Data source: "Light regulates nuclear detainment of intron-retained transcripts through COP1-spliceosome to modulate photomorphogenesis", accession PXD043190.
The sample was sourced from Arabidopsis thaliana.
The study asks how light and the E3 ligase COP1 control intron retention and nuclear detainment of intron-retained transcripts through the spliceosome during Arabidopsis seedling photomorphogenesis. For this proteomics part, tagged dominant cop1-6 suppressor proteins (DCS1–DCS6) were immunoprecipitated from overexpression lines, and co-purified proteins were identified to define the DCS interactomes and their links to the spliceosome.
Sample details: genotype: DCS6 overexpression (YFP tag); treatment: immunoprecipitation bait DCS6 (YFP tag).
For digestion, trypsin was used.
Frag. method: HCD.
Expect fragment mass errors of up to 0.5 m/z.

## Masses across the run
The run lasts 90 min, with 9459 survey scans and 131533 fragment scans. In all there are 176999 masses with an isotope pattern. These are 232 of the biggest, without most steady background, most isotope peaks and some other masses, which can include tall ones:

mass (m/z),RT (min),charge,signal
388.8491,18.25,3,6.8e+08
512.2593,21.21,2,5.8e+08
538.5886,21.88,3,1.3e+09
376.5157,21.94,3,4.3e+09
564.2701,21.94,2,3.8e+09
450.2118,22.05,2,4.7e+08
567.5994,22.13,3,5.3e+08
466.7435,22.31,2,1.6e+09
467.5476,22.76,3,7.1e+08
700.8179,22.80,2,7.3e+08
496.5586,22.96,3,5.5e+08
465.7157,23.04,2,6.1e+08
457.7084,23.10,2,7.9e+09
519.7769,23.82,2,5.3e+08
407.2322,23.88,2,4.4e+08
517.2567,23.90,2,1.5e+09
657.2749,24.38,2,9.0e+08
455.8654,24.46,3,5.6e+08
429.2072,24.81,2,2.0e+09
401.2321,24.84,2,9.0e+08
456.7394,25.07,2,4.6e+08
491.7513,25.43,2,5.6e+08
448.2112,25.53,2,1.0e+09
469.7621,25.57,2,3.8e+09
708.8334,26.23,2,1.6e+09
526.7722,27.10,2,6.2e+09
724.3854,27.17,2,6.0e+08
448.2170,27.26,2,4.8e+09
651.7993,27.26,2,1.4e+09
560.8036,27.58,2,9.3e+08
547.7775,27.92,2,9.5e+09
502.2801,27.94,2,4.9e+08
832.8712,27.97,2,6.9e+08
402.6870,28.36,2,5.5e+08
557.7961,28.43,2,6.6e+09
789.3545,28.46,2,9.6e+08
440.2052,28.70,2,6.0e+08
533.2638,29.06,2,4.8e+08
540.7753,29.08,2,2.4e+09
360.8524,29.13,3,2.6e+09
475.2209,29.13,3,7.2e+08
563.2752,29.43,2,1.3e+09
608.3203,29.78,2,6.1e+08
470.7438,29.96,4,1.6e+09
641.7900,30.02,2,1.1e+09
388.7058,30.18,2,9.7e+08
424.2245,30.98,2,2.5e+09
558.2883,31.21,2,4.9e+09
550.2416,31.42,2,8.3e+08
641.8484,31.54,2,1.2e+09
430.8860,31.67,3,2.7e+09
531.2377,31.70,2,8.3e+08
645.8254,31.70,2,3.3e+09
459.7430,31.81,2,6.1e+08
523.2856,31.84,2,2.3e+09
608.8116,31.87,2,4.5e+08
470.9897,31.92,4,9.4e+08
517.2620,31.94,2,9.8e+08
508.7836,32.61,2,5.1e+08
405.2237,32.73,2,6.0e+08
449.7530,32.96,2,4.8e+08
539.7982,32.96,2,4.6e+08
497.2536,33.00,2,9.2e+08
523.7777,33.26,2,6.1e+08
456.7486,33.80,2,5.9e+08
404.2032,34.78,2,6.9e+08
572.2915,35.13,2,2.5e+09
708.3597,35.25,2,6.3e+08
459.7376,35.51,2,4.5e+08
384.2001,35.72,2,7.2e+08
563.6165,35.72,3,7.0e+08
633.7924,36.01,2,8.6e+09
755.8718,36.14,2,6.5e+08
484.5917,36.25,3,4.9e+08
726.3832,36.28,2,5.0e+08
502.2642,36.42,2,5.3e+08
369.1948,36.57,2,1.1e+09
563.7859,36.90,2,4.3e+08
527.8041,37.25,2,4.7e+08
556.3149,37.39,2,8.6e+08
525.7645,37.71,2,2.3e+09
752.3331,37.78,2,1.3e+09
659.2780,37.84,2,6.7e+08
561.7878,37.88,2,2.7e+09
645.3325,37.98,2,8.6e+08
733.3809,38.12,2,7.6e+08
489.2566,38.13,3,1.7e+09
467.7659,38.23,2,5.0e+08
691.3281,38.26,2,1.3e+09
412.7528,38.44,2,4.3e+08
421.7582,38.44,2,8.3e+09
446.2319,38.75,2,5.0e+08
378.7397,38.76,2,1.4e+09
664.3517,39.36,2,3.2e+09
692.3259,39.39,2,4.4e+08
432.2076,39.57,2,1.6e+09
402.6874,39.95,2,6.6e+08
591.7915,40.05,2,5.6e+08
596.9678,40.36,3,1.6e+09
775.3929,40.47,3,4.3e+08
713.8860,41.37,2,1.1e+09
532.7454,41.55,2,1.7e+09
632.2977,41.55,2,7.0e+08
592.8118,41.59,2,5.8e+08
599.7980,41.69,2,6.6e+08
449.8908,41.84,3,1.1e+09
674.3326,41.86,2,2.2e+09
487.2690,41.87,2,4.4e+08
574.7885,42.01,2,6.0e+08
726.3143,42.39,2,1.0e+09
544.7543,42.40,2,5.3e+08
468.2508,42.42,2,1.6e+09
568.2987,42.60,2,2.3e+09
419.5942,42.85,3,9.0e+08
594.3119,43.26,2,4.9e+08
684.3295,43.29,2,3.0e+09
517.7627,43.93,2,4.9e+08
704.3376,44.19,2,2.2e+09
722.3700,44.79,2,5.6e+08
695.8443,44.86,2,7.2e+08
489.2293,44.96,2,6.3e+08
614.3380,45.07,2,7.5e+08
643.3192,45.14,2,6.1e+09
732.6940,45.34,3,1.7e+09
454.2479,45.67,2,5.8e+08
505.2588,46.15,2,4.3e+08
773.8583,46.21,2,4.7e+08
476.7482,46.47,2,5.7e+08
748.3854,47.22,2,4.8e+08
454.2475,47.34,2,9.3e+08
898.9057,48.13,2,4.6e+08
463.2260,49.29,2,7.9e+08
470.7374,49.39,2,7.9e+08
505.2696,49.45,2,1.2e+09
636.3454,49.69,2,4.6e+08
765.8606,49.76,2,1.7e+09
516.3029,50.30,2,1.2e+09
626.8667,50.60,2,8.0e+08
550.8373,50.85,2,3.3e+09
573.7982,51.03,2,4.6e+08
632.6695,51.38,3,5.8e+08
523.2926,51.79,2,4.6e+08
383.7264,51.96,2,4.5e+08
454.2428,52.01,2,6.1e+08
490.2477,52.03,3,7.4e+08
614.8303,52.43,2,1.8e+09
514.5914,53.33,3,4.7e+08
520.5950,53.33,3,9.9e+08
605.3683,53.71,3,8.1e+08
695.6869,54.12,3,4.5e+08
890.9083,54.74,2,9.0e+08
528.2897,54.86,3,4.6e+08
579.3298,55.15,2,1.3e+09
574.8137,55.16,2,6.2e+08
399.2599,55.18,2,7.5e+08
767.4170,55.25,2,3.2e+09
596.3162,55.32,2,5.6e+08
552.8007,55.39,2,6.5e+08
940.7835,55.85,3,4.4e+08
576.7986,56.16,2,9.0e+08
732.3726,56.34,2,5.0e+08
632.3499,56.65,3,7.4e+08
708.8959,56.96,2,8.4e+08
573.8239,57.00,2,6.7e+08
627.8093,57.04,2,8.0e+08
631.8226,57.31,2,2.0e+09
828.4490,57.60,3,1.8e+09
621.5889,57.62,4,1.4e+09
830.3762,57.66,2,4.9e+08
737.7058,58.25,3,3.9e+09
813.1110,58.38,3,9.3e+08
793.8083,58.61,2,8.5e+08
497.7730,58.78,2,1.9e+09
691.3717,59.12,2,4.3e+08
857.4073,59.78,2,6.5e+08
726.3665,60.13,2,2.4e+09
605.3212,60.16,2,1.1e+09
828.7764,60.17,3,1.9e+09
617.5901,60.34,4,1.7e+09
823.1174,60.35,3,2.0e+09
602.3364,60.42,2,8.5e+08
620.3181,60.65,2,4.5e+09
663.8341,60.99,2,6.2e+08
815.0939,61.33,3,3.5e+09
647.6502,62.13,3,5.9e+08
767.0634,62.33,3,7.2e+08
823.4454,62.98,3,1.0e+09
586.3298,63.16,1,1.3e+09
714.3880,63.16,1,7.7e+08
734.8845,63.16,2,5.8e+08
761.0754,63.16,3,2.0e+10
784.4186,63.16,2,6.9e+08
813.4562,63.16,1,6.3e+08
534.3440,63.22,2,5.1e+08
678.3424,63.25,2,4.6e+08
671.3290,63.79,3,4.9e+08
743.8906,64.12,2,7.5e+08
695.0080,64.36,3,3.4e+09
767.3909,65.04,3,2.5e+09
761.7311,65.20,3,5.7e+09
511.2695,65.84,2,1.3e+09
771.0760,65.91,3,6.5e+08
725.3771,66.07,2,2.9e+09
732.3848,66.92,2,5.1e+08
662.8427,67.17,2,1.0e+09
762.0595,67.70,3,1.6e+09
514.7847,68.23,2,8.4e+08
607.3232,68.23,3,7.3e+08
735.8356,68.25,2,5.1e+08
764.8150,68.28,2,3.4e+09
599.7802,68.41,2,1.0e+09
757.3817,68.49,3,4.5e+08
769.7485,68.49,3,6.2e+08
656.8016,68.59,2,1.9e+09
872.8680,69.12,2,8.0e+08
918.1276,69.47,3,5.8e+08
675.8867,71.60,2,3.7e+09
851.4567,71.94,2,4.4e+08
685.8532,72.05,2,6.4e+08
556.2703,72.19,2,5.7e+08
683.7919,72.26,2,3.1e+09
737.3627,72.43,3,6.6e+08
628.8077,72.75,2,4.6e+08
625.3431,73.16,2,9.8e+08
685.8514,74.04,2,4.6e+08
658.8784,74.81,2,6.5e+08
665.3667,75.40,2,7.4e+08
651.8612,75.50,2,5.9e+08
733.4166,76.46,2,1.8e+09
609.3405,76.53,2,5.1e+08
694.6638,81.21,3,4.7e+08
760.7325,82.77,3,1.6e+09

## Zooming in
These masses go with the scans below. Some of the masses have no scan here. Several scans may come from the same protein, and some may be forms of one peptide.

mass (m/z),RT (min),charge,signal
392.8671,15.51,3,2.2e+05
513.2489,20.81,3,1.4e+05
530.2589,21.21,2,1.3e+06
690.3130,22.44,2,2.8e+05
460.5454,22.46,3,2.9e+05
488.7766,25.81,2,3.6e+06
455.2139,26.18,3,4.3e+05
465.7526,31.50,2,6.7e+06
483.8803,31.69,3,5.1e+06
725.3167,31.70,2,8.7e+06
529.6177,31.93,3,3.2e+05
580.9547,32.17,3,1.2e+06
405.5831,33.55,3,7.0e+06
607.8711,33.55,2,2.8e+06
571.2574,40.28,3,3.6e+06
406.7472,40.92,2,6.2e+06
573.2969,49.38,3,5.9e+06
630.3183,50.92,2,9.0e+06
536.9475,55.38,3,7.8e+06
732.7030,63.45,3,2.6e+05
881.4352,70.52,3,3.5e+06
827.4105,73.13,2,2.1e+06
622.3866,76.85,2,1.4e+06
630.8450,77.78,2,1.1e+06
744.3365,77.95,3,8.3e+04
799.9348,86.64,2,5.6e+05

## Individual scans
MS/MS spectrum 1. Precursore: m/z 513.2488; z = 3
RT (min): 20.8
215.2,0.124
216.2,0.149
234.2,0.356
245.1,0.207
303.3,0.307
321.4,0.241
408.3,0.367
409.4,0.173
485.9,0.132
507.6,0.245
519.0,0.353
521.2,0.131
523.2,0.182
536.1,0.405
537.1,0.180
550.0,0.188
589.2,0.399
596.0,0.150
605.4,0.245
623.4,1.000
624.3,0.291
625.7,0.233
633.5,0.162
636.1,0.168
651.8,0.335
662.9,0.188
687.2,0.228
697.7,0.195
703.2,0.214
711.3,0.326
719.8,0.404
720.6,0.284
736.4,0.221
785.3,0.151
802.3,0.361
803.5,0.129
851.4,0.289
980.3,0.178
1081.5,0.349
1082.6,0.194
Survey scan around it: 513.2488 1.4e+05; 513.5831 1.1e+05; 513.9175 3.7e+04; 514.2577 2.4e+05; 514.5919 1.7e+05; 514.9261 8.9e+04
Peptide call: VNDKTEDLSQSSSK, 99%
From: hypothetical protein (AT9943_LOCUS17149, A0A7G2F241)
What each peak is: y2 234.2, y4 408.3, y5 536.1, y6 623.4, y7 736.4, y8 851.4, y9 980.3, y10 1081.5, y12^2 662.9, y13^2 719.8, b7 802.3, y2-18 216.2, y11^2 or y6-18 605.4, p-18^3 507.6, y5 13C 537.1, y6 13C 624.3, b7 13C 803.5, y10 13C 1082.6

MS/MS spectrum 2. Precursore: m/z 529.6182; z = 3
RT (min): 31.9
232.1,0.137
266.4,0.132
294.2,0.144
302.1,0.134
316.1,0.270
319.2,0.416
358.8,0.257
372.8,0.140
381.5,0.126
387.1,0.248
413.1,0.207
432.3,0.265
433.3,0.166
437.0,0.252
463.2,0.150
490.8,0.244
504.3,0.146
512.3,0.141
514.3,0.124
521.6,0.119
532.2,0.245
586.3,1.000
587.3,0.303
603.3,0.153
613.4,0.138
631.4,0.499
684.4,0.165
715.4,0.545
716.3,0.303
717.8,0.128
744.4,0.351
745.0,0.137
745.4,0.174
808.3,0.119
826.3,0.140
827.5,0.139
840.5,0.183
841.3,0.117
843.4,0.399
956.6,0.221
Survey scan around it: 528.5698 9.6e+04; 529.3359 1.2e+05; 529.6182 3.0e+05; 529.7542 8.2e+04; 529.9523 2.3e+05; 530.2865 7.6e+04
Peptide call: VGHTHVLQEGPLSGR, 99%
From: ERBB-3 BINDING PROTEIN 1 (EBP1, Q96327)
What each peak is: y2 232.1, y3 319.2, y4 432.3, y6 586.3, y7 715.4, y8 843.4, y9 956.6, b3 294.2, b5 532.2, b6 631.4, b7^2 372.8, b8^2 437.0, y3-17 302.1, y5-17 512.3, b5-18 514.3, b6-18 613.4, a5 504.3, a6 603.3, b7 or y14^2 744.4, y6 13C 587.3, y7 13C 716.3

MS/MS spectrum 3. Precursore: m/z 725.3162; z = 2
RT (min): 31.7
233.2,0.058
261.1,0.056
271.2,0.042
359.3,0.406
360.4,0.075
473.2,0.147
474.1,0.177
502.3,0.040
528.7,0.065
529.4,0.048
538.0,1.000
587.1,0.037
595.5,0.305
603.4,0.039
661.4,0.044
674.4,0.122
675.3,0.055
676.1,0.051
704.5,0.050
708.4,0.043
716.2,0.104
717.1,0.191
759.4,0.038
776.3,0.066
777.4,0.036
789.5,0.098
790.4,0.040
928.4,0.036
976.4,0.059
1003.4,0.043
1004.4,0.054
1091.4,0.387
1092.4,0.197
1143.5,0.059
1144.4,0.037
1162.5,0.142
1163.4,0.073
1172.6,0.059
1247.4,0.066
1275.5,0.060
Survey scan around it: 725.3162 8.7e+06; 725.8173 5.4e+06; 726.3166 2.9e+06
Peptide call: MEDERDAEDAIR, 99%
From: Serine/arginine-rich splicing factor RS40 (RS40, P92965) (or a close relative)
What each peak is: y3 359.3, y5 603.4, y6 674.4, y7 789.5, y8^2 473.2, y9^2 538.0, y10^2 595.5, b2 261.1, b5 661.4, b6 776.3, b8 976.4, b9 1091.4, b10 1162.5, b11 1275.5, y2-17 271.2, y8-17 928.4, y9-18^2 528.7, y10-17 1172.6, b6-17 759.4, a2 233.2, a11 1247.4, p-18^2 716.2, p-17^2 717.1, y3 13C 360.4, y6 13C 675.3, b6 13C 777.4, y7 13C 790.4, b9 13C 1092.4, b10 13C 1163.4

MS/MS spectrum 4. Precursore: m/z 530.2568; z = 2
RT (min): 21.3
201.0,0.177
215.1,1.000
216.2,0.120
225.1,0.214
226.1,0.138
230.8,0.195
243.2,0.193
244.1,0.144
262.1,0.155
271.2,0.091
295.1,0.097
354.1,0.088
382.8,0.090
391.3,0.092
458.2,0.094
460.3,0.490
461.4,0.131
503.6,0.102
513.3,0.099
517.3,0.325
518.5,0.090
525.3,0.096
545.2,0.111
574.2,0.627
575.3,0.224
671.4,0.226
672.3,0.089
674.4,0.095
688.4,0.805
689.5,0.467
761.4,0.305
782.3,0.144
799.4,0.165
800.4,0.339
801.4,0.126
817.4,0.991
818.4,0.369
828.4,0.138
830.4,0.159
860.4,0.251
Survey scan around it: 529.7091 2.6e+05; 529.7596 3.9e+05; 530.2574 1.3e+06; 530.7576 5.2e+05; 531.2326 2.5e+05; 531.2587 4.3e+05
Peptide call: EIENGGPTSR, 99%
From: AT-rich interactive domain-containing protein 4 (ARID4, Q6NQ79)
What each peak is: y2 262.1, y4 460.3, y5 517.3, y6 574.2, y7 688.4, y8 817.4, b2 243.2, y8-18 799.4, b2-18 225.1, b3-18 354.1, b5-18 525.3, a2 215.1, a4 458.2, y4 13C 461.4, y6 13C 575.3, y7 13C 689.5, y8 13C 818.4

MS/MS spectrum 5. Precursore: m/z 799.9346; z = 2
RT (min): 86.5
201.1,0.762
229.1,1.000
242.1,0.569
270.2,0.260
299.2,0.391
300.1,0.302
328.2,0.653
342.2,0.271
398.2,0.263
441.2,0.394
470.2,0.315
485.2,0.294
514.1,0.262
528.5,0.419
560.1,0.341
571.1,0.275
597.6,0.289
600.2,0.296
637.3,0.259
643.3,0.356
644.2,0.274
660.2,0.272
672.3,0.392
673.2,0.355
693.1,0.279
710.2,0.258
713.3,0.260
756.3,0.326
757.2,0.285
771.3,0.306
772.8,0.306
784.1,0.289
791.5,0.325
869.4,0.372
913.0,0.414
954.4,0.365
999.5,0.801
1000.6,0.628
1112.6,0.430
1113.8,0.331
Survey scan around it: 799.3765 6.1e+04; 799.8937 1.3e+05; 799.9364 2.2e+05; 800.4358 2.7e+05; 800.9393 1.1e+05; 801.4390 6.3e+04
Peptide call: LDVLSDLNEIQLGVA, 99%
From: Adenylosuccinate synthetase, chloroplastic (PURA, Q96529)
What each peak is: y6 600.2, b2 229.1, b3 328.2, b4 441.2, b6 643.3, b7 756.3, b9 999.5, b10 1112.6, a2 201.1, b9 13C 1000.6, b10 13C 1113.8

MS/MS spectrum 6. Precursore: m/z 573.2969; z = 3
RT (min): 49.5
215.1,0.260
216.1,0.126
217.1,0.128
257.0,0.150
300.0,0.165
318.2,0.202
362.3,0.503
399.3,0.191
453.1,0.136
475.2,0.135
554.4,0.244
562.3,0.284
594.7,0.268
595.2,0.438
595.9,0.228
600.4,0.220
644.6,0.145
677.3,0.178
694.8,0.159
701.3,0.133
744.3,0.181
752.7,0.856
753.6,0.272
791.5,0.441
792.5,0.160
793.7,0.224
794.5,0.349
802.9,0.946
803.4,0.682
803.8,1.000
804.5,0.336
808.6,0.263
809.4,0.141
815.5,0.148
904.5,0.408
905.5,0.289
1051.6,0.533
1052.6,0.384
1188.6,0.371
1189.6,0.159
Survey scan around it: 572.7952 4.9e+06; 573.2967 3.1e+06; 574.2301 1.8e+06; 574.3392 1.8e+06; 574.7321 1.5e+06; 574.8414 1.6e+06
Peptide call: ITDTVHFINDSISQK, 99%
From: Adenylosuccinate synthetase, chloroplastic (PURA, Q96529)
What each peak is: y3 362.3, y4 475.2, y5 562.3, y6 677.3, y7 791.5, y8 904.5, y8^2 453.1, y9 1051.6, y10 1188.6, y10^2 595.2, y11^2 644.6, y12^2 694.8, y13^2 752.7, y14^2 802.9, b2 215.1, y7 13C 792.5, y8 13C 905.5, y9 13C 1052.6, y10 13C 1189.6

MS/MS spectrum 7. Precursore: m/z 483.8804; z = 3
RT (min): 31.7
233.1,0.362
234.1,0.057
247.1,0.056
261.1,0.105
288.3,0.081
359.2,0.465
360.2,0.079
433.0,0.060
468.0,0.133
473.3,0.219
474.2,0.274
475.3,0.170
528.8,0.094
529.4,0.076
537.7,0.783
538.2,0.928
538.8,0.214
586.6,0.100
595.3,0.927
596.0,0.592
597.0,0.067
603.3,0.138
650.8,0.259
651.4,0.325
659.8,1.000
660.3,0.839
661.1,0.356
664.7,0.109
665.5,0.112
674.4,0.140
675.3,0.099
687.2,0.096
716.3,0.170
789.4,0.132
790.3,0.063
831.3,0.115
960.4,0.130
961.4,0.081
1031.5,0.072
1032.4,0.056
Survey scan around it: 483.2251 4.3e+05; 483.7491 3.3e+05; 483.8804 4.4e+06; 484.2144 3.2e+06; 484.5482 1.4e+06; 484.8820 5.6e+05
The same neutral mass as scan 3, in a different charge state and at about the same time. The peaks in common include scan 3's b2, y3, y5, y6, y7, y8^2, y9^2 and y10^2.
Peptide call: MEDERDAEDAIR, 99%
From: Serine/arginine-rich splicing factor RS40 (RS40, P92965) (or a close relative)
What each peak is: y2 288.3, y3 359.2, y4 474.2, y5 603.3, y6 674.4, y7 789.4, y8^2 473.3, y9^2 538.2, y10^2 595.3, y11^2 659.8, b2 261.1, y9-18^2 528.8, y11-18^2 650.8, a2 233.1, y3 13C 360.2, y7 13C 790.3

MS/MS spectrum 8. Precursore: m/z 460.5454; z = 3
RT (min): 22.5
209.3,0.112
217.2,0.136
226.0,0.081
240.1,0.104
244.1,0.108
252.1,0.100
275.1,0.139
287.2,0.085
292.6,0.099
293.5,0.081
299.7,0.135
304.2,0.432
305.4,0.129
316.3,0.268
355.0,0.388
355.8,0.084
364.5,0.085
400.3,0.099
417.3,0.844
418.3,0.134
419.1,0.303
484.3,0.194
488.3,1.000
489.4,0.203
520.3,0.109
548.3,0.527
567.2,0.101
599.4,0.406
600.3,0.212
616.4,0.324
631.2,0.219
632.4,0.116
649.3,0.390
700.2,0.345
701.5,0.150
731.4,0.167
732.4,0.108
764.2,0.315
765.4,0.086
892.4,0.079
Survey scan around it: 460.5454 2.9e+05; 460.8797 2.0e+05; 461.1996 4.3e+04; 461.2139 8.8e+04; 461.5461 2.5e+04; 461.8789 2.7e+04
Peptide call: RM(+15.99)DETDQAIER, 99%
From: Novel plant SNARE 12 (NPSN12, Q9LNH6) (or a close relative)
What each peak is: y3 417.3, y3^2 209.3, y4 488.3, y5 616.4, y6 731.4, b3 419.1, b4 548.3, b4^2 275.1, b5 649.3, b6 764.2, b7 892.4, y5-18^2 299.7, b5-18 631.2, b5-18^2 316.3, a4 520.3, y2-17 or b2-17 287.2, y2 or b2 304.2, y3 13C 418.3, y4 13C 489.4, b5-18 13C 632.4, b6 13C 765.4

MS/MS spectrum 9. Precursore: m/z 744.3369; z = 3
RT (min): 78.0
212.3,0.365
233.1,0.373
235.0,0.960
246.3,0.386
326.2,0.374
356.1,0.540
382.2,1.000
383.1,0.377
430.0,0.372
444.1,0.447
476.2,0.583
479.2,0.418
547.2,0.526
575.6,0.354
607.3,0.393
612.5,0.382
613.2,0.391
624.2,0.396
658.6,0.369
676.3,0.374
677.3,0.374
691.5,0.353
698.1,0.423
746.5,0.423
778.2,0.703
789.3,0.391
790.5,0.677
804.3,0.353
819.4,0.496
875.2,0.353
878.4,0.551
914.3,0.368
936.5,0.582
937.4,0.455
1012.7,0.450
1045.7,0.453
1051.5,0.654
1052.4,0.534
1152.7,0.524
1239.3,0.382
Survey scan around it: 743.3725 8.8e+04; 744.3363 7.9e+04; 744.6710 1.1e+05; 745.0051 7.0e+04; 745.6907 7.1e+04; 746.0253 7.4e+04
Peptide call: M(+15.99)SFPLDGNNSTDFIEDWVK, 99%
From: Beta carbonic anhydrase 2, chloroplastic (BCA2, P42737) (or a close relative)
What each peak is: y2 246.3, y4 547.2, y5 676.3, y6 789.3, y7 936.5, y8 1051.5, y9 1152.7, b2 235.0, b3 382.2, b4 479.2, b8 878.4, b14^2 778.2, y8 13C 1052.4

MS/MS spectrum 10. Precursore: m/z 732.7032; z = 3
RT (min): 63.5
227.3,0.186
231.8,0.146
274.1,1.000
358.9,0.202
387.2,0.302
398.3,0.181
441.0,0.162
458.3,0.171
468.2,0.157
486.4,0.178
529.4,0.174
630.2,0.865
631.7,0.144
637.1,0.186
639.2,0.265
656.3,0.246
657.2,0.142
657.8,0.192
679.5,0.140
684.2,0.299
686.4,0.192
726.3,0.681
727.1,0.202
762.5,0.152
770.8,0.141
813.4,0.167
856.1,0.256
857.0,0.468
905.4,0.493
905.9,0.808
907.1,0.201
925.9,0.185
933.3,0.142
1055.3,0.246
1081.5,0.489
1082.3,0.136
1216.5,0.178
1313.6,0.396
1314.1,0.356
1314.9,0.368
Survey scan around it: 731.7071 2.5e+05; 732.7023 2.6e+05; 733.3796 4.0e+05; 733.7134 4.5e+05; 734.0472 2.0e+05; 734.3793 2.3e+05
Peptide call: SGEIVPYHPPFNLDPEVGTK, 90%
From: Triacylglycerol lipase SDP1 (SDP1, Q9LZA6)
What each peak is: y6 630.2, y11 1216.5, y12 1313.6, y15^2 856.1, y16^2 905.9, y19^2 1055.3, b3 274.1, b4 387.2, b5 486.4, b5-18 468.2, a5 458.3, b13^2 or y13^2 726.3

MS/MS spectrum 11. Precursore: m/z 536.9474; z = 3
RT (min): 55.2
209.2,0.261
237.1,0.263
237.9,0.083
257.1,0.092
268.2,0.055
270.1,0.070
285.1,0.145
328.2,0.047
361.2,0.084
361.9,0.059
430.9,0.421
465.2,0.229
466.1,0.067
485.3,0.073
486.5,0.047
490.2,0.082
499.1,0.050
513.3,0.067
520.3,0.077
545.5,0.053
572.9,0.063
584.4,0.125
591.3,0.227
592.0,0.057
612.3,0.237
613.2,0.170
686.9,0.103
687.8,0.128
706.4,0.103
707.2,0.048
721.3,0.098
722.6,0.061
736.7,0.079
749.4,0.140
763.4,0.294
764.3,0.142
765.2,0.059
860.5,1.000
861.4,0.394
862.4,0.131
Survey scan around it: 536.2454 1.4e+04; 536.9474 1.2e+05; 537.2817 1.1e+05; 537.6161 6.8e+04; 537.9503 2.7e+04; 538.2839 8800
Peptide call: HVLDFHPGDAFVVR, 99%
From: Beta carbonic anhydrase 2, chloroplastic (BCA2, P42737)
What each peak is: y4 520.3, y5 591.3, y6 706.4, y7 763.4, y8 860.5, y8^2 430.9, y9^2 499.1, y10^2 572.9, y12^2 686.9, y13^2 736.7, b2 237.1, b4 465.2, b5 612.3, b6 749.4, b10^2 545.5, y2-17 257.1, a2 209.2, b4 13C 466.1, y6 13C 707.2, y7 13C 764.3, y8 13C 861.4

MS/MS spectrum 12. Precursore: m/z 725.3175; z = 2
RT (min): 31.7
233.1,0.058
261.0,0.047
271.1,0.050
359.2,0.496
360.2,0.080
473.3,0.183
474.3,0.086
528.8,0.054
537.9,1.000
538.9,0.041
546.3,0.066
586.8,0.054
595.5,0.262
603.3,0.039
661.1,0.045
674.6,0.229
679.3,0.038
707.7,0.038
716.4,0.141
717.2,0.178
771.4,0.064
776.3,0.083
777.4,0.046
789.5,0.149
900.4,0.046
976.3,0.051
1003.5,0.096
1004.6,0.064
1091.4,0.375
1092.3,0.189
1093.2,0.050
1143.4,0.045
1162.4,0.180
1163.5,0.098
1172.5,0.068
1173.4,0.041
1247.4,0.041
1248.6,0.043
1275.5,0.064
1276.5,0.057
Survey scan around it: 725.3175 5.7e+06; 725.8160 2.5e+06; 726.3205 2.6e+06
The same neutral mass as scan 7, at another charge and at about the same time. The peaks in common include that scan's b2, y3, y4, y5, y7, y8^2, y9^2 and y10^2.
Peptide call: MEDERDAEDAIR, 99%
From: Serine/arginine-rich splicing factor RS40 (RS40, P92965) (or a close relative)
What each peak is: y3 359.2, y4 474.3, y5 603.3, y7 789.5, y8^2 473.3, y9^2 537.9, y10^2 595.5, b2 261.0, b6 776.3, b8 976.3, b9 1091.4, b9^2 546.3, b10 1162.4, b11 1275.5, y2-17 271.1, y7-18 771.4, y9-18^2 528.8, y10-17 1172.5, a2 233.1, a11 1247.4, p-18^2 716.4, p-17^2 717.2, y3 13C 360.2, b6 13C 777.4, b9 13C 1092.3, b10 13C 1163.5, y10-17 13C 1173.4, b11 13C 1276.5

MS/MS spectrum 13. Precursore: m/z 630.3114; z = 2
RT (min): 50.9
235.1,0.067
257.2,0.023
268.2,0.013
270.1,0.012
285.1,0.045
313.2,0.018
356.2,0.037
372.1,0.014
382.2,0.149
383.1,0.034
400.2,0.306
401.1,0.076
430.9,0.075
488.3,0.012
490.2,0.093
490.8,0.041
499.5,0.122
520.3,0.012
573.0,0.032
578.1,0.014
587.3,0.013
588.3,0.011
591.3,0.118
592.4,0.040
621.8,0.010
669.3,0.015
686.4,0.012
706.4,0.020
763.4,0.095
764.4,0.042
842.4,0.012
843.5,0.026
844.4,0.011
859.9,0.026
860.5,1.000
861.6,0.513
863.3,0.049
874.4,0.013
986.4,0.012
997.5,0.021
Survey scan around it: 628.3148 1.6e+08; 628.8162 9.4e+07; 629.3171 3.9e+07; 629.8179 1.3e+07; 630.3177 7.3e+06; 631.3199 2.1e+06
Relative to scan 11, this peptide measures about 349.21 Da lighter. Shared peaks include scan 11's y4, y5, y6, y7, y8, y8^2, y9^2 and y10^2. Shifted by that mass: that scan's b6 to 400.2 (b3 here).
Peptide call: DFHPGDAFVVR, 99%
From: Beta carbonic anhydrase 2, chloroplastic (BCA2, P42737)
What each peak is: y4 520.3, y5 591.3, y6 706.4, y7 763.4, y8 860.5, y8^2 430.9, y9 997.5, y9^2 499.5, y10^2 573.0, b3 400.2, b6 669.3, b9 986.4, y2-17 257.2, y3-17 356.2, y8-17 843.5, y9-18^2 490.2, b3-18 382.2, a2 235.1, b3 13C 401.1, y5 13C 592.4, y7 13C 764.4, y8-17 13C 844.4, y8 13C 861.6

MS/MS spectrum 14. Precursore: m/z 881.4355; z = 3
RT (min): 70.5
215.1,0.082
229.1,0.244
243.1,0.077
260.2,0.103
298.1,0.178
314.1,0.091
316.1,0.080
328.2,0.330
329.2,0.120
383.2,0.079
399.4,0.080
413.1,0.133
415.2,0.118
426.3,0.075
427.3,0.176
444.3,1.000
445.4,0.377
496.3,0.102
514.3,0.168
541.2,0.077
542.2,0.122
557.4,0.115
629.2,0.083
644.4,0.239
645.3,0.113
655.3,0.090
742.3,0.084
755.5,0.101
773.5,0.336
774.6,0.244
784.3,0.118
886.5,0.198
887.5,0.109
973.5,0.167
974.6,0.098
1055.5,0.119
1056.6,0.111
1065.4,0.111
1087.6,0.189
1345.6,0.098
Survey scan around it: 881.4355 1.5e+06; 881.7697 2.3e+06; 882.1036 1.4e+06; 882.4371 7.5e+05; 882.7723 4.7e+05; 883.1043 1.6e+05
Peptide call: IDVVSPEADELEEENSLESLPSIK, 99%
From: AT-rich interactive domain-containing protein 4 (ARID4, Q6NQ79)
What each peak is: y2 260.2, y4 444.3, y5 557.4, y6 644.4, y7 773.5, y8 886.5, y9 973.5, y10 1087.6, y12 1345.6, y19^2 1065.4, b2 229.1, b3 328.2, b4 427.3, b5 514.3, b10 1055.5, y2-17 243.1, y4-18 426.3, y7-18 755.5, b5-18 496.3, a4 399.4, y4 13C 445.4, y6 13C 645.3, y8 13C 887.5, y9 13C 974.6

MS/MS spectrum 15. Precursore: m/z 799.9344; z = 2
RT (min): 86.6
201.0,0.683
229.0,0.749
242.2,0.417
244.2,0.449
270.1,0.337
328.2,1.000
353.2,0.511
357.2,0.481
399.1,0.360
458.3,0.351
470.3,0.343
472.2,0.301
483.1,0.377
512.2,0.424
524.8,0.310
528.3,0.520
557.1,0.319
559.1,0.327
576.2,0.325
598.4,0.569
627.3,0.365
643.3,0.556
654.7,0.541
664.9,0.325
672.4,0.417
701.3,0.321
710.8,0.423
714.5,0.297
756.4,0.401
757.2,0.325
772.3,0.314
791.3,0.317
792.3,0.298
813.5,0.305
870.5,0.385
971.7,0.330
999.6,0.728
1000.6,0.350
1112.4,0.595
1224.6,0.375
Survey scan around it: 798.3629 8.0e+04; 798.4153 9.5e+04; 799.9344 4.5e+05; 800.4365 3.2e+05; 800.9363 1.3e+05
Same precursor as scan 5 and at about the same time. Recurring here: that scan's b2, b3, b6, b7, b9 and b10.
Peptide call: LDVLSDLNEIQLGVA, 99%
From: Adenylosuccinate synthetase, chloroplastic (PURA, Q96529)
What each peak is: b2 229.0, b3 328.2, b5 528.3, b6 643.3, b7 756.4, b8 870.5, b9 999.6, b10 1112.4, a2 201.0, p-18^2 791.3, b9 13C 1000.6

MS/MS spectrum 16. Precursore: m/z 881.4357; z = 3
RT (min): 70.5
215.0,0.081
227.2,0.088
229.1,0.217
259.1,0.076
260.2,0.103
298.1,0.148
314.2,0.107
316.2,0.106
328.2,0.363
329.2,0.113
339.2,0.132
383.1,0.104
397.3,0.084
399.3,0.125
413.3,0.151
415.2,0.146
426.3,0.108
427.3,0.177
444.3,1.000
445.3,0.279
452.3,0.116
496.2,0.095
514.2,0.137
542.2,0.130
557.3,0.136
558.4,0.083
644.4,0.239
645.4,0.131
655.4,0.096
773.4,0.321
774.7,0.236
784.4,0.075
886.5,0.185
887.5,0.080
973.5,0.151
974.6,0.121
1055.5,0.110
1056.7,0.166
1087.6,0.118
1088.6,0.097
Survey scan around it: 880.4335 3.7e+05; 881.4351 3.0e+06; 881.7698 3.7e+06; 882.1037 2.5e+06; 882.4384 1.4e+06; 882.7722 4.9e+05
The same precursor as scan 14 and at about the same time. Recurring here: scan 14's y2, y4, y5, y6, y7, y8, y9 and y10.
Peptide call: IDVVSPEADELEEENSLESLPSIK, 99%
From: AT-rich interactive domain-containing protein 4 (ARID4, Q6NQ79)
What each peak is: y2 260.2, y4 444.3, y5 557.3, y6 644.4, y7 773.4, y8 886.5, y9 973.5, y10 1087.6, b2 229.1, b3 328.2, b4 427.3, b5 514.2, b10 1055.5, y4-18 426.3, b5-18 496.2, a4 399.3, y4 13C 445.3, y6 13C 645.4, y8 13C 887.5, y10 13C 1088.6

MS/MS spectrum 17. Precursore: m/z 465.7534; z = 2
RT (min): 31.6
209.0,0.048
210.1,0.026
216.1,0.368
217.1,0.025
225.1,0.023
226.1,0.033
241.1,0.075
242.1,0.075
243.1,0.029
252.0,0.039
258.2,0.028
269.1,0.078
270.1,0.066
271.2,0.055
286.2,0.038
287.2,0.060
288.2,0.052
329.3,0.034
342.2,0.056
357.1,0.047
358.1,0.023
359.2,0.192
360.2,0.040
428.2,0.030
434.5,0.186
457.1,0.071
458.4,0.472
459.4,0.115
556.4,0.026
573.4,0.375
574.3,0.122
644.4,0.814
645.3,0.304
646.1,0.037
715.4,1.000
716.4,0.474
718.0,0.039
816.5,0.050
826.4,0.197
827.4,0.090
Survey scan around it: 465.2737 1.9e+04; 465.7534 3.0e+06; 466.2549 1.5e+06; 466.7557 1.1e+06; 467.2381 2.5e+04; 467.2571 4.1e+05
Peptide call: NTAADVALR, 99%
From: ERBB-3 BINDING PROTEIN 1 (EBP1, Q96327)
What each peak is: y2 288.2, y3 359.2, y4 458.4, y5 573.4, y6 644.4, y7 715.4, y8 816.5, b2 216.1, b3 287.2, y3-17 342.2, y5-17 556.4, b3-18 269.1, y3 13C 360.2, y4 13C 459.4, y5 13C 574.3, y6 13C 645.3, y7 13C 716.4

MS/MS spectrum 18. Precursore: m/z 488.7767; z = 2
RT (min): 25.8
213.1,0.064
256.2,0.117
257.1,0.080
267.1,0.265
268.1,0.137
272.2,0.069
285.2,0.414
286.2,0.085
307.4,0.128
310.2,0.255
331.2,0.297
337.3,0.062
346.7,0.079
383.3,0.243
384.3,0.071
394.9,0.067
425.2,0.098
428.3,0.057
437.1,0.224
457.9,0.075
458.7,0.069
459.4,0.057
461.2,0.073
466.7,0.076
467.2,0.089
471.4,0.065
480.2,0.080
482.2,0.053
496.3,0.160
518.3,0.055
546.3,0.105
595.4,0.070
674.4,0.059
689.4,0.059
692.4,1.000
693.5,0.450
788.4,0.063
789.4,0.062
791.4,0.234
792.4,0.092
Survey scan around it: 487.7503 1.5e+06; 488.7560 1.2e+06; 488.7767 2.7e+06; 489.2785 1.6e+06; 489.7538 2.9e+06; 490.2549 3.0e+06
Peptide call: GKVPVADYK, 99%
From: hypothetical protein (AT9943_LOCUS17149, A0A7G2F241)
What each peak is: y2 310.2, y3 425.2, y4 496.3, y5 595.4, y6 692.4, y6^2 346.7, y7 791.4, b3 285.2, y6-18 674.4, b3-18 267.1, y6 13C 693.5, y7 13C 792.4

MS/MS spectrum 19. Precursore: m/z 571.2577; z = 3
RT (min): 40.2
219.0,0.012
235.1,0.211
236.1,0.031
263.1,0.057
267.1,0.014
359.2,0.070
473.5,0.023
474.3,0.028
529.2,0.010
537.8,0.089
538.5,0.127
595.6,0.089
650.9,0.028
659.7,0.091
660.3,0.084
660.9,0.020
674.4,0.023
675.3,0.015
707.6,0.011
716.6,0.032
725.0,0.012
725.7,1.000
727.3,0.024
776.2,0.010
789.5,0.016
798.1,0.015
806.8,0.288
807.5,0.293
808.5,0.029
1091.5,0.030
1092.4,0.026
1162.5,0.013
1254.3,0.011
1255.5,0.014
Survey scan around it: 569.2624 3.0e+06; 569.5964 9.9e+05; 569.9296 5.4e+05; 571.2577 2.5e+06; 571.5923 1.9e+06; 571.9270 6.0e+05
Compared with scan 12, this peptide measures about 262.13 Da heavier. The peaks in common include that scan's y3, y4, y7, y8^2, y9^2 and y10^2.
Peptide call: VYMEDERDAEDAIR, 99%
From: Serine/arginine-rich splicing factor RS40 (RS40, P92965) (or a close relative)
What each peak is: y3 359.2, y4 474.3, y6 674.4, y7 789.5, y8^2 473.5, y9^2 537.8, y10^2 595.6, y11^2 659.7, y12^2 725.7, y13^2 806.8, y13^3 538.5, b2 263.1, y11-18^2 650.9, y12-18^2 716.6, b9-18 1091.5, a2 235.1

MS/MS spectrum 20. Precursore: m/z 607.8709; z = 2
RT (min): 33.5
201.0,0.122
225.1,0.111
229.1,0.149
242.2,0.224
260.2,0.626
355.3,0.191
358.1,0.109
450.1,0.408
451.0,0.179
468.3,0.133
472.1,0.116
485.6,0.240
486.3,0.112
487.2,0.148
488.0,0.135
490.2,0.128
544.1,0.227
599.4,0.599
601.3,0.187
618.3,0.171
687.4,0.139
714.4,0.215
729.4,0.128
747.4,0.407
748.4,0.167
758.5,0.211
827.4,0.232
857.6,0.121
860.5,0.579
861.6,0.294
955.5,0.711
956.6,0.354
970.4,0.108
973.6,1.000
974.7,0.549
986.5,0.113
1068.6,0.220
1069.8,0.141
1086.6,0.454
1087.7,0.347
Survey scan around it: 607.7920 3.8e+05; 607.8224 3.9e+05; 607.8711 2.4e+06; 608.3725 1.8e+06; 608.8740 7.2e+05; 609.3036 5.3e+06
Peptide call: KLLIEKDDLK, 99%
From: Beta carbonic anhydrase 2, chloroplastic (BCA2, P42737)
What each peak is: y2 260.2, y4 490.2, y5 618.3, y6 747.4, y7 860.5, y8 973.6, y8^2 487.2, y9 1086.6, y9^2 544.1, b2 242.2, b3 355.3, b4 468.3, b8 955.5, b9 1068.6, y3-17 358.1, y5-17 601.3, y6-18 729.4, b2-17 225.1, y6 13C 748.4, y7 13C 861.6, b8 13C 956.6, y8 13C 974.7, y9 13C 1087.7

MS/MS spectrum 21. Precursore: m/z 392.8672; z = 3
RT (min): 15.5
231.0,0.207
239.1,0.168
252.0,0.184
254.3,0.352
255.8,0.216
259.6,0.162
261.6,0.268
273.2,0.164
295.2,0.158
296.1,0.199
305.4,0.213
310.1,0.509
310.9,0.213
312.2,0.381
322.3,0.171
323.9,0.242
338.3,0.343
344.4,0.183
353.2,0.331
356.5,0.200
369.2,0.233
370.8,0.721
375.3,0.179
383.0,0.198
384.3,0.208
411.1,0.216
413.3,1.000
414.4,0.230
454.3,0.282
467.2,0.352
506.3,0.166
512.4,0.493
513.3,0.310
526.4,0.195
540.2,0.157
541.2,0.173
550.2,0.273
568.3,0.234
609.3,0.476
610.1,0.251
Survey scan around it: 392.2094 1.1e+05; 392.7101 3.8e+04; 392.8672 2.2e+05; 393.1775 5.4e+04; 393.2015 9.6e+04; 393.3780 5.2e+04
Peptide call: HGASGGTPVTHR, 99%
From: AT-rich interactive domain-containing protein 4 (ARID4, Q6NQ79)
What each peak is: y2 312.2, y4 512.4, y5 609.3, y7^2 384.3, b4 353.2, b6 467.2, b7 568.3, b7-18 550.2

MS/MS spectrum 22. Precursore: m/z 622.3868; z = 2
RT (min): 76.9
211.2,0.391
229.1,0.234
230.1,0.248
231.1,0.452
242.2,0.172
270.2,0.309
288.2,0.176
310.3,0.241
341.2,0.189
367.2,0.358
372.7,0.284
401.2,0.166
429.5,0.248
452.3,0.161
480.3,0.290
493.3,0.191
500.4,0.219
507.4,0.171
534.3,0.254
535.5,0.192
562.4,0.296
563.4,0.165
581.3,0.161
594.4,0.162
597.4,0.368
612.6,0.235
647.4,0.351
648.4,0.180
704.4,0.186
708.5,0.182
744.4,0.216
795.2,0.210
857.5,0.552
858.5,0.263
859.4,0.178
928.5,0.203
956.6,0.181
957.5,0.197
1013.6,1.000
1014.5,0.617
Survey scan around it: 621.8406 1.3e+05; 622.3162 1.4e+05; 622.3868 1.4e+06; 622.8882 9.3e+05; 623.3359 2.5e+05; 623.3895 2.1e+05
Peptide call: IKEYLPIVGLV, 99%
From: Aspartate aminotransferase 3, chloroplastic (ASP3, P46644)
What each peak is: y2 231.1, y3 288.2, y5 500.4, y6 597.4, b2 242.2, b4 534.3, b5 647.4, b6 744.4, b6^2 372.7, b7 857.5, b8 956.6, b9 1013.6, b9^2 507.4, y3-18 270.2, a8 928.5, b5 13C 648.4, b7 13C 858.5, b9 13C 1014.5

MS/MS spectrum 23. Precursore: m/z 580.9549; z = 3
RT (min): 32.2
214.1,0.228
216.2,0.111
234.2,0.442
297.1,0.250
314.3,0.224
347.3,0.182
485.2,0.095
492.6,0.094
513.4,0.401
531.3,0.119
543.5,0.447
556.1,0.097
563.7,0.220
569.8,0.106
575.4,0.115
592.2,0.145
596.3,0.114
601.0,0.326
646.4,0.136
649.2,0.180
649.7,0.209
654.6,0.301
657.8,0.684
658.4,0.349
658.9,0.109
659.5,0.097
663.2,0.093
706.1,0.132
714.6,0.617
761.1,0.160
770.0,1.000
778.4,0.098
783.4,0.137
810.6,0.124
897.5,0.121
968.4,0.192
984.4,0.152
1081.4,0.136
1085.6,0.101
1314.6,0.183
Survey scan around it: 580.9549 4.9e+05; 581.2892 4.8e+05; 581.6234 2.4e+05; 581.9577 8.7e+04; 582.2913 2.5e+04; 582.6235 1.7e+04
Peptide call: GQQINDTSNHDALLSK, 99%
From: AT-rich interactive domain-containing protein 4 (ARID4, Q6NQ79)
What each peak is: y2 234.2, y3 347.3, y5 531.3, y6 646.4, y7 783.4, y8 897.5, y9 984.4, y10 1085.6, y10^2 543.5, y11^2 601.0, y12 1314.6, y12^2 657.8, y13^2 714.6, y14^2 778.4, b3 314.3, y2-18 216.2, b3-17 297.1, p-18^3 575.4

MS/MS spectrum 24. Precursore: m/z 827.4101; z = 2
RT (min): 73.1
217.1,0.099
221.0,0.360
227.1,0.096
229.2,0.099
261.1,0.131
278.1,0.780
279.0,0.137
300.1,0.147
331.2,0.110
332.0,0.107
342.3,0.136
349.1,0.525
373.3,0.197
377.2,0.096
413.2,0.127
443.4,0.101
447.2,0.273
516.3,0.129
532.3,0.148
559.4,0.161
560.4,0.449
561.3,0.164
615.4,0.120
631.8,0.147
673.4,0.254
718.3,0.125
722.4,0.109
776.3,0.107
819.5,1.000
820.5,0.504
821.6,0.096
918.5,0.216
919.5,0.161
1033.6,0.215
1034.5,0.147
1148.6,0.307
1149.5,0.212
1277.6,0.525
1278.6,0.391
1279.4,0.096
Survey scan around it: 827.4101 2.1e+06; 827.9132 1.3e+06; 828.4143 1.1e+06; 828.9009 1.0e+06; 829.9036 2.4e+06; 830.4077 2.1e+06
Peptide call: GYGVEDDVPYWLIK, 99%
From: Thiol protease aleurain-like (At3g45310, Q8RWQ9)
What each peak is: y3 373.3, y4 559.4, y5 722.4, y6 819.5, y7 918.5, y8 1033.6, y9 1148.6, y10 1277.6, b2 221.0, b3 278.1, b4 377.2, b3-17 261.1, b7-18 718.3, a4 349.1, y6 13C 820.5, y7 13C 919.5, y8 13C 1034.5, y9 13C 1149.5, y10 13C 1278.6

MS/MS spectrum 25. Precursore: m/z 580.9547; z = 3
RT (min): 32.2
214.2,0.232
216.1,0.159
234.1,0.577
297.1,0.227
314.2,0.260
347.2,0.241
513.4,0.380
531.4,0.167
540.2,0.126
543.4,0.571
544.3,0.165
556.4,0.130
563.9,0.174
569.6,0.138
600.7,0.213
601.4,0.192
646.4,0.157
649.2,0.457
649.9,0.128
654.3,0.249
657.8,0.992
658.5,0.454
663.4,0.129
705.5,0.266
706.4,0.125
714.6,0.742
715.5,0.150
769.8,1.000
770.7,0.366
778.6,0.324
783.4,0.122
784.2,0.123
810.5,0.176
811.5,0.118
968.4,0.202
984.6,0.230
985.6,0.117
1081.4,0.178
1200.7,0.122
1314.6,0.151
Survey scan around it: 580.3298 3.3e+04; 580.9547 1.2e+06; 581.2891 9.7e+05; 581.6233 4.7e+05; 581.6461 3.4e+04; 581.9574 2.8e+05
Same precursor as scan 23 and at about the same time. The peaks in common include that scan's y7, y9, y10^2, y11^2, y12, y12^2, y13^2 and y14^2.
Peptide call: GQQINDTSNHDALLSK, 99%
From: AT-rich interactive domain-containing protein 4 (ARID4, Q6NQ79)
What each peak is: y2 234.1, y3 347.2, y5 531.4, y6 646.4, y7 783.4, y9 984.6, y10^2 543.4, y11 1200.7, y11^2 600.7, y12 1314.6, y12^2 657.8, y13^2 714.6, y14^2 778.6, b3 314.2, b4^2 214.2, y2-18 216.1, y13-18^2 705.5, b3-17 297.1, y9 13C 985.6

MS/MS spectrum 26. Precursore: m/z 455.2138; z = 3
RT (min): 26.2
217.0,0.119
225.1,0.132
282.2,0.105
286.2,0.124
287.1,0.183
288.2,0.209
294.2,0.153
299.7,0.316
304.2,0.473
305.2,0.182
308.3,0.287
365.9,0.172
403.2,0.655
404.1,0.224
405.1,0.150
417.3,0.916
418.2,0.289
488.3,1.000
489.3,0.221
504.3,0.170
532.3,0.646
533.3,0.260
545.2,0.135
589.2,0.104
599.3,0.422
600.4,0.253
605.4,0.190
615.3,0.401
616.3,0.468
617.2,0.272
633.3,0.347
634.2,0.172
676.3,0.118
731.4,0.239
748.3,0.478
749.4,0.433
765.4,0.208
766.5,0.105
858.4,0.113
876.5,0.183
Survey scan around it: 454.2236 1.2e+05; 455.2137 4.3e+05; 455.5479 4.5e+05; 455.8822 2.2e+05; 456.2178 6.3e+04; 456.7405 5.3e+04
Compared with scan 8, this peptide measures about 15.99 Da lighter. Shared peaks include that scan's y3, y4, y5 and y6. Moved by the same mass: that scan's b3 to 403.2, b4 to 532.3, b5 to 633.3, b6 to 748.3, b7 to 876.5.
Peptide call: RMDETDQAIER, 99%
From: Novel plant SNARE 12 (NPSN12, Q9LNH6) (or a close relative)
What each peak is: y2 304.2, y3 417.3, y4 488.3, y5 616.3, y6 731.4, b2 288.2, b3 403.2, b4 532.3, b5 633.3, b6 748.3, b7 876.5, y2-18 286.2, b5-18 615.3, b5-18^2 308.3, b6-18^2 365.9, b3 13C 404.1, y3 13C 418.2, y4 13C 489.3, b4 13C 533.3, b5 13C 634.2

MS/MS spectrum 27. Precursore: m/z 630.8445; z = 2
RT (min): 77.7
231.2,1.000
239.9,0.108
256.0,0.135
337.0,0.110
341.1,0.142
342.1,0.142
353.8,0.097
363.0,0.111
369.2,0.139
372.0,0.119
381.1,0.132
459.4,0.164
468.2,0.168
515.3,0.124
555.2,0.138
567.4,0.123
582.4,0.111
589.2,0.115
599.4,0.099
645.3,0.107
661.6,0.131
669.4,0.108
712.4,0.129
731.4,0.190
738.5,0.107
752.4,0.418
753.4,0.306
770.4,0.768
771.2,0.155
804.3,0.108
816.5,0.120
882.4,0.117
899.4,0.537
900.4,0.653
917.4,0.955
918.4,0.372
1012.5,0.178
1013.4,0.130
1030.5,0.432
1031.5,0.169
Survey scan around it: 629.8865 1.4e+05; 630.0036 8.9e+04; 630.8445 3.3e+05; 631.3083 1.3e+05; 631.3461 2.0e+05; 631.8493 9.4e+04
Peptide call: SPAIGENTFILV, 99%
From: procollagen-proline 4-dioxygenase (AT9943_LOCUS12296, A0A7G2ERG3)
What each peak is: y2 231.2, b3 256.0, b4 369.2, b6 555.2, b7 669.4, b8 770.4, b9 917.4, b10 1030.5, b8-18 752.4, b9-18 899.4, b9-17 900.4, b10-18 1012.5, b8 13C 771.2, b9 13C 918.4, b10-18 13C 1013.4, b10 13C 1031.5

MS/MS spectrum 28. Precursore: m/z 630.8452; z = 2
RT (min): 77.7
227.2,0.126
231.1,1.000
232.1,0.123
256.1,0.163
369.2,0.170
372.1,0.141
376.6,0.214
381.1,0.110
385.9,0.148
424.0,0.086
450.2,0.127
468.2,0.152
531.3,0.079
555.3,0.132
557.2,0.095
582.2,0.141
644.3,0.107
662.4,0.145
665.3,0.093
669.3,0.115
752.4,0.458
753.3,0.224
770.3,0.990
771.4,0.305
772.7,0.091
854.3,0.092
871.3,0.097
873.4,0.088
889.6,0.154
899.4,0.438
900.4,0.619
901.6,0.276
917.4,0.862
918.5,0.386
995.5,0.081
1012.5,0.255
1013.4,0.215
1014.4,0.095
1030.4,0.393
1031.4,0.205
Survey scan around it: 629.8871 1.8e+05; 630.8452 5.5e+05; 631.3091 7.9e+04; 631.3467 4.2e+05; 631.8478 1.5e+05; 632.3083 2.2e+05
The same precursor as scan 27 and at about the same time. The peaks in common include that scan's b3, b4, b6, b7, b8, b9, b10 and y2.
Peptide call: SPAIGENTFILV, 99%
From: procollagen-proline 4-dioxygenase (AT9943_LOCUS12296, A0A7G2ERG3)
What each peak is: y2 231.1, b3 256.1, b4 369.2, b6 555.3, b7 669.3, b8 770.3, b9 917.4, b10 1030.4, b8-18 752.4, b9-18 899.4, b9-17 900.4, b10-18 1012.5, b8 13C 771.4, b9-17 13C 901.6, b9 13C 918.5, b10 13C 1031.4

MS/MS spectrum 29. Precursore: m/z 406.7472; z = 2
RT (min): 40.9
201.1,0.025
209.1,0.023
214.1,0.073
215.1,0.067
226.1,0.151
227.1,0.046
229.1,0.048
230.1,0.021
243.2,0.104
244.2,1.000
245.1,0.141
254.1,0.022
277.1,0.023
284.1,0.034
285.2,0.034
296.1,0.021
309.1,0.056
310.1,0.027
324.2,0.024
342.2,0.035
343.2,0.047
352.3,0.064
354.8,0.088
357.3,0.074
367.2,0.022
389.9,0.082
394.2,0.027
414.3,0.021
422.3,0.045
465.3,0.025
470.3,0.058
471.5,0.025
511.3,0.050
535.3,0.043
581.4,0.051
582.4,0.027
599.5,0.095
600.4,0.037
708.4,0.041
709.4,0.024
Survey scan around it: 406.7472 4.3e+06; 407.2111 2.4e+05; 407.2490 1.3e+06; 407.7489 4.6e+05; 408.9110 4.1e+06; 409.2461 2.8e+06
Peptide call: NVELIPK, 98%
From: hypothetical protein (AT9943_LOCUS17149, A0A7G2F241)
What each peak is: y2 244.2, y3 357.3, y4 470.3, y5 599.5, b2 214.1, b3 343.2, y2-18 226.1, y5-18 581.4, y4 13C 471.5, y5 13C 600.4

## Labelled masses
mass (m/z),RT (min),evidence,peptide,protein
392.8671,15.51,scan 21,HGASGGTPVTHR,ARID4
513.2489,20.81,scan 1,VNDKTEDLSQSSSK,hypothetical protein (A0A7G2F241)
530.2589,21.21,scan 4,EIENGGPTSR,ARID4
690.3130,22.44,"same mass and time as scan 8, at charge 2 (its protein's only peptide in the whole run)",RM(+15.99)DETDQAIER,NPSN12 (or a close relative) (rests on one peptide)
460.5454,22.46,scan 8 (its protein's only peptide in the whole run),RM(+15.99)DETDQAIER,NPSN12 (or a close relative) (rests on one peptide)
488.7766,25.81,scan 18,GKVPVADYK,hypothetical protein (A0A7G2F241)
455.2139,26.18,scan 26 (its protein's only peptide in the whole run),RMDETDQAIER,NPSN12 (or a close relative) (rests on one peptide)
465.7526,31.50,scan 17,NTAADVALR,EBP1
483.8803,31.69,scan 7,MEDERDAEDAIR,RS40 (or a close relative)
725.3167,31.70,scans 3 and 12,MEDERDAEDAIR,RS40 (or a close relative)
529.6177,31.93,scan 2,VGHTHVLQEGPLSGR,EBP1
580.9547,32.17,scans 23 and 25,GQQINDTSNHDALLSK,ARID4
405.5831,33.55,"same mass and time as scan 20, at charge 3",KLLIEKDDLK,BCA2
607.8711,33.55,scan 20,KLLIEKDDLK,BCA2
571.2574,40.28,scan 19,VYMEDERDAEDAIR,RS40 (or a close relative)
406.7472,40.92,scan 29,NVELIPK,hypothetical protein (A0A7G2F241)
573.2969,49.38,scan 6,ITDTVHFINDSISQK,PURA
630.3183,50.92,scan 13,DFHPGDAFVVR,BCA2
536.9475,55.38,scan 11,HVLDFHPGDAFVVR,BCA2
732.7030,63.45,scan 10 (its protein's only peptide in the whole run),SGEIVPYHPPFNLDPEVGTK,SDP1 (rests on one peptide)
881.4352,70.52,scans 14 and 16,IDVVSPEADELEEENSLESLPSIK,ARID4
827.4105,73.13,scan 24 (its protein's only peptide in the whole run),GYGVEDDVPYWLIK,At3g45310 (rests on one peptide)
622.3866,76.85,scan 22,IKEYLPIVGLV,ASP3
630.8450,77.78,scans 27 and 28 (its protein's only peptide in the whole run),SPAIGENTFILV,procollagen-proline 4-dioxygenase (A0A7G2ERG3) (rests on one peptide)
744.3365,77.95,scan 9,M(+15.99)SFPLDGNNSTDFIEDWVK,BCA2 (or a close relative)
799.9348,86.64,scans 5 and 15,LDVLSDLNEIQLGVA,PURA

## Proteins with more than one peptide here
- Scans 1, 18 and 29: 3 peptides of hypothetical protein (AT9943_LOCUS17149, A0A7G2F241). These scans cover residues 729-735, 767-775 and 780-793 of its 1039 residues.
- Scans 2 and 17: 2 peptides of ERBB-3 BINDING PROTEIN 1 (EBP1, Q96327). These scans cover residues 123-137 and 146-154 of its 392 residues.
- Scans 3, 7, 12 and 19: 2 peptides of Serine/arginine-rich splicing factor RS40 (RS40, P92965). These scans cover residues 40-53 of its 350 residues. Each could also come from a close relative.
- Scans 4, 14, 16, 21, 23 and 25: 4 peptides of AT-rich interactive domain-containing protein 4 (ARID4, Q6NQ79). These scans cover residues 213-236, 431-446, 469-478 and 523-534 of its 747 residues.
- Scans 5, 6 and 15: 2 peptides of Adenylosuccinate synthetase, chloroplastic (PURA, Q96529). These scans cover residues 266-280 and 397-411 of its 490 residues.
- Scans 9, 11, 13 and 20: 4 peptides of Beta carbonic anhydrase 2, chloroplastic (BCA2, P42737). These scans cover residues 87-96, 171-184 and 232-250 of its 331 residues. 1 of the peptides could also come from a close relative.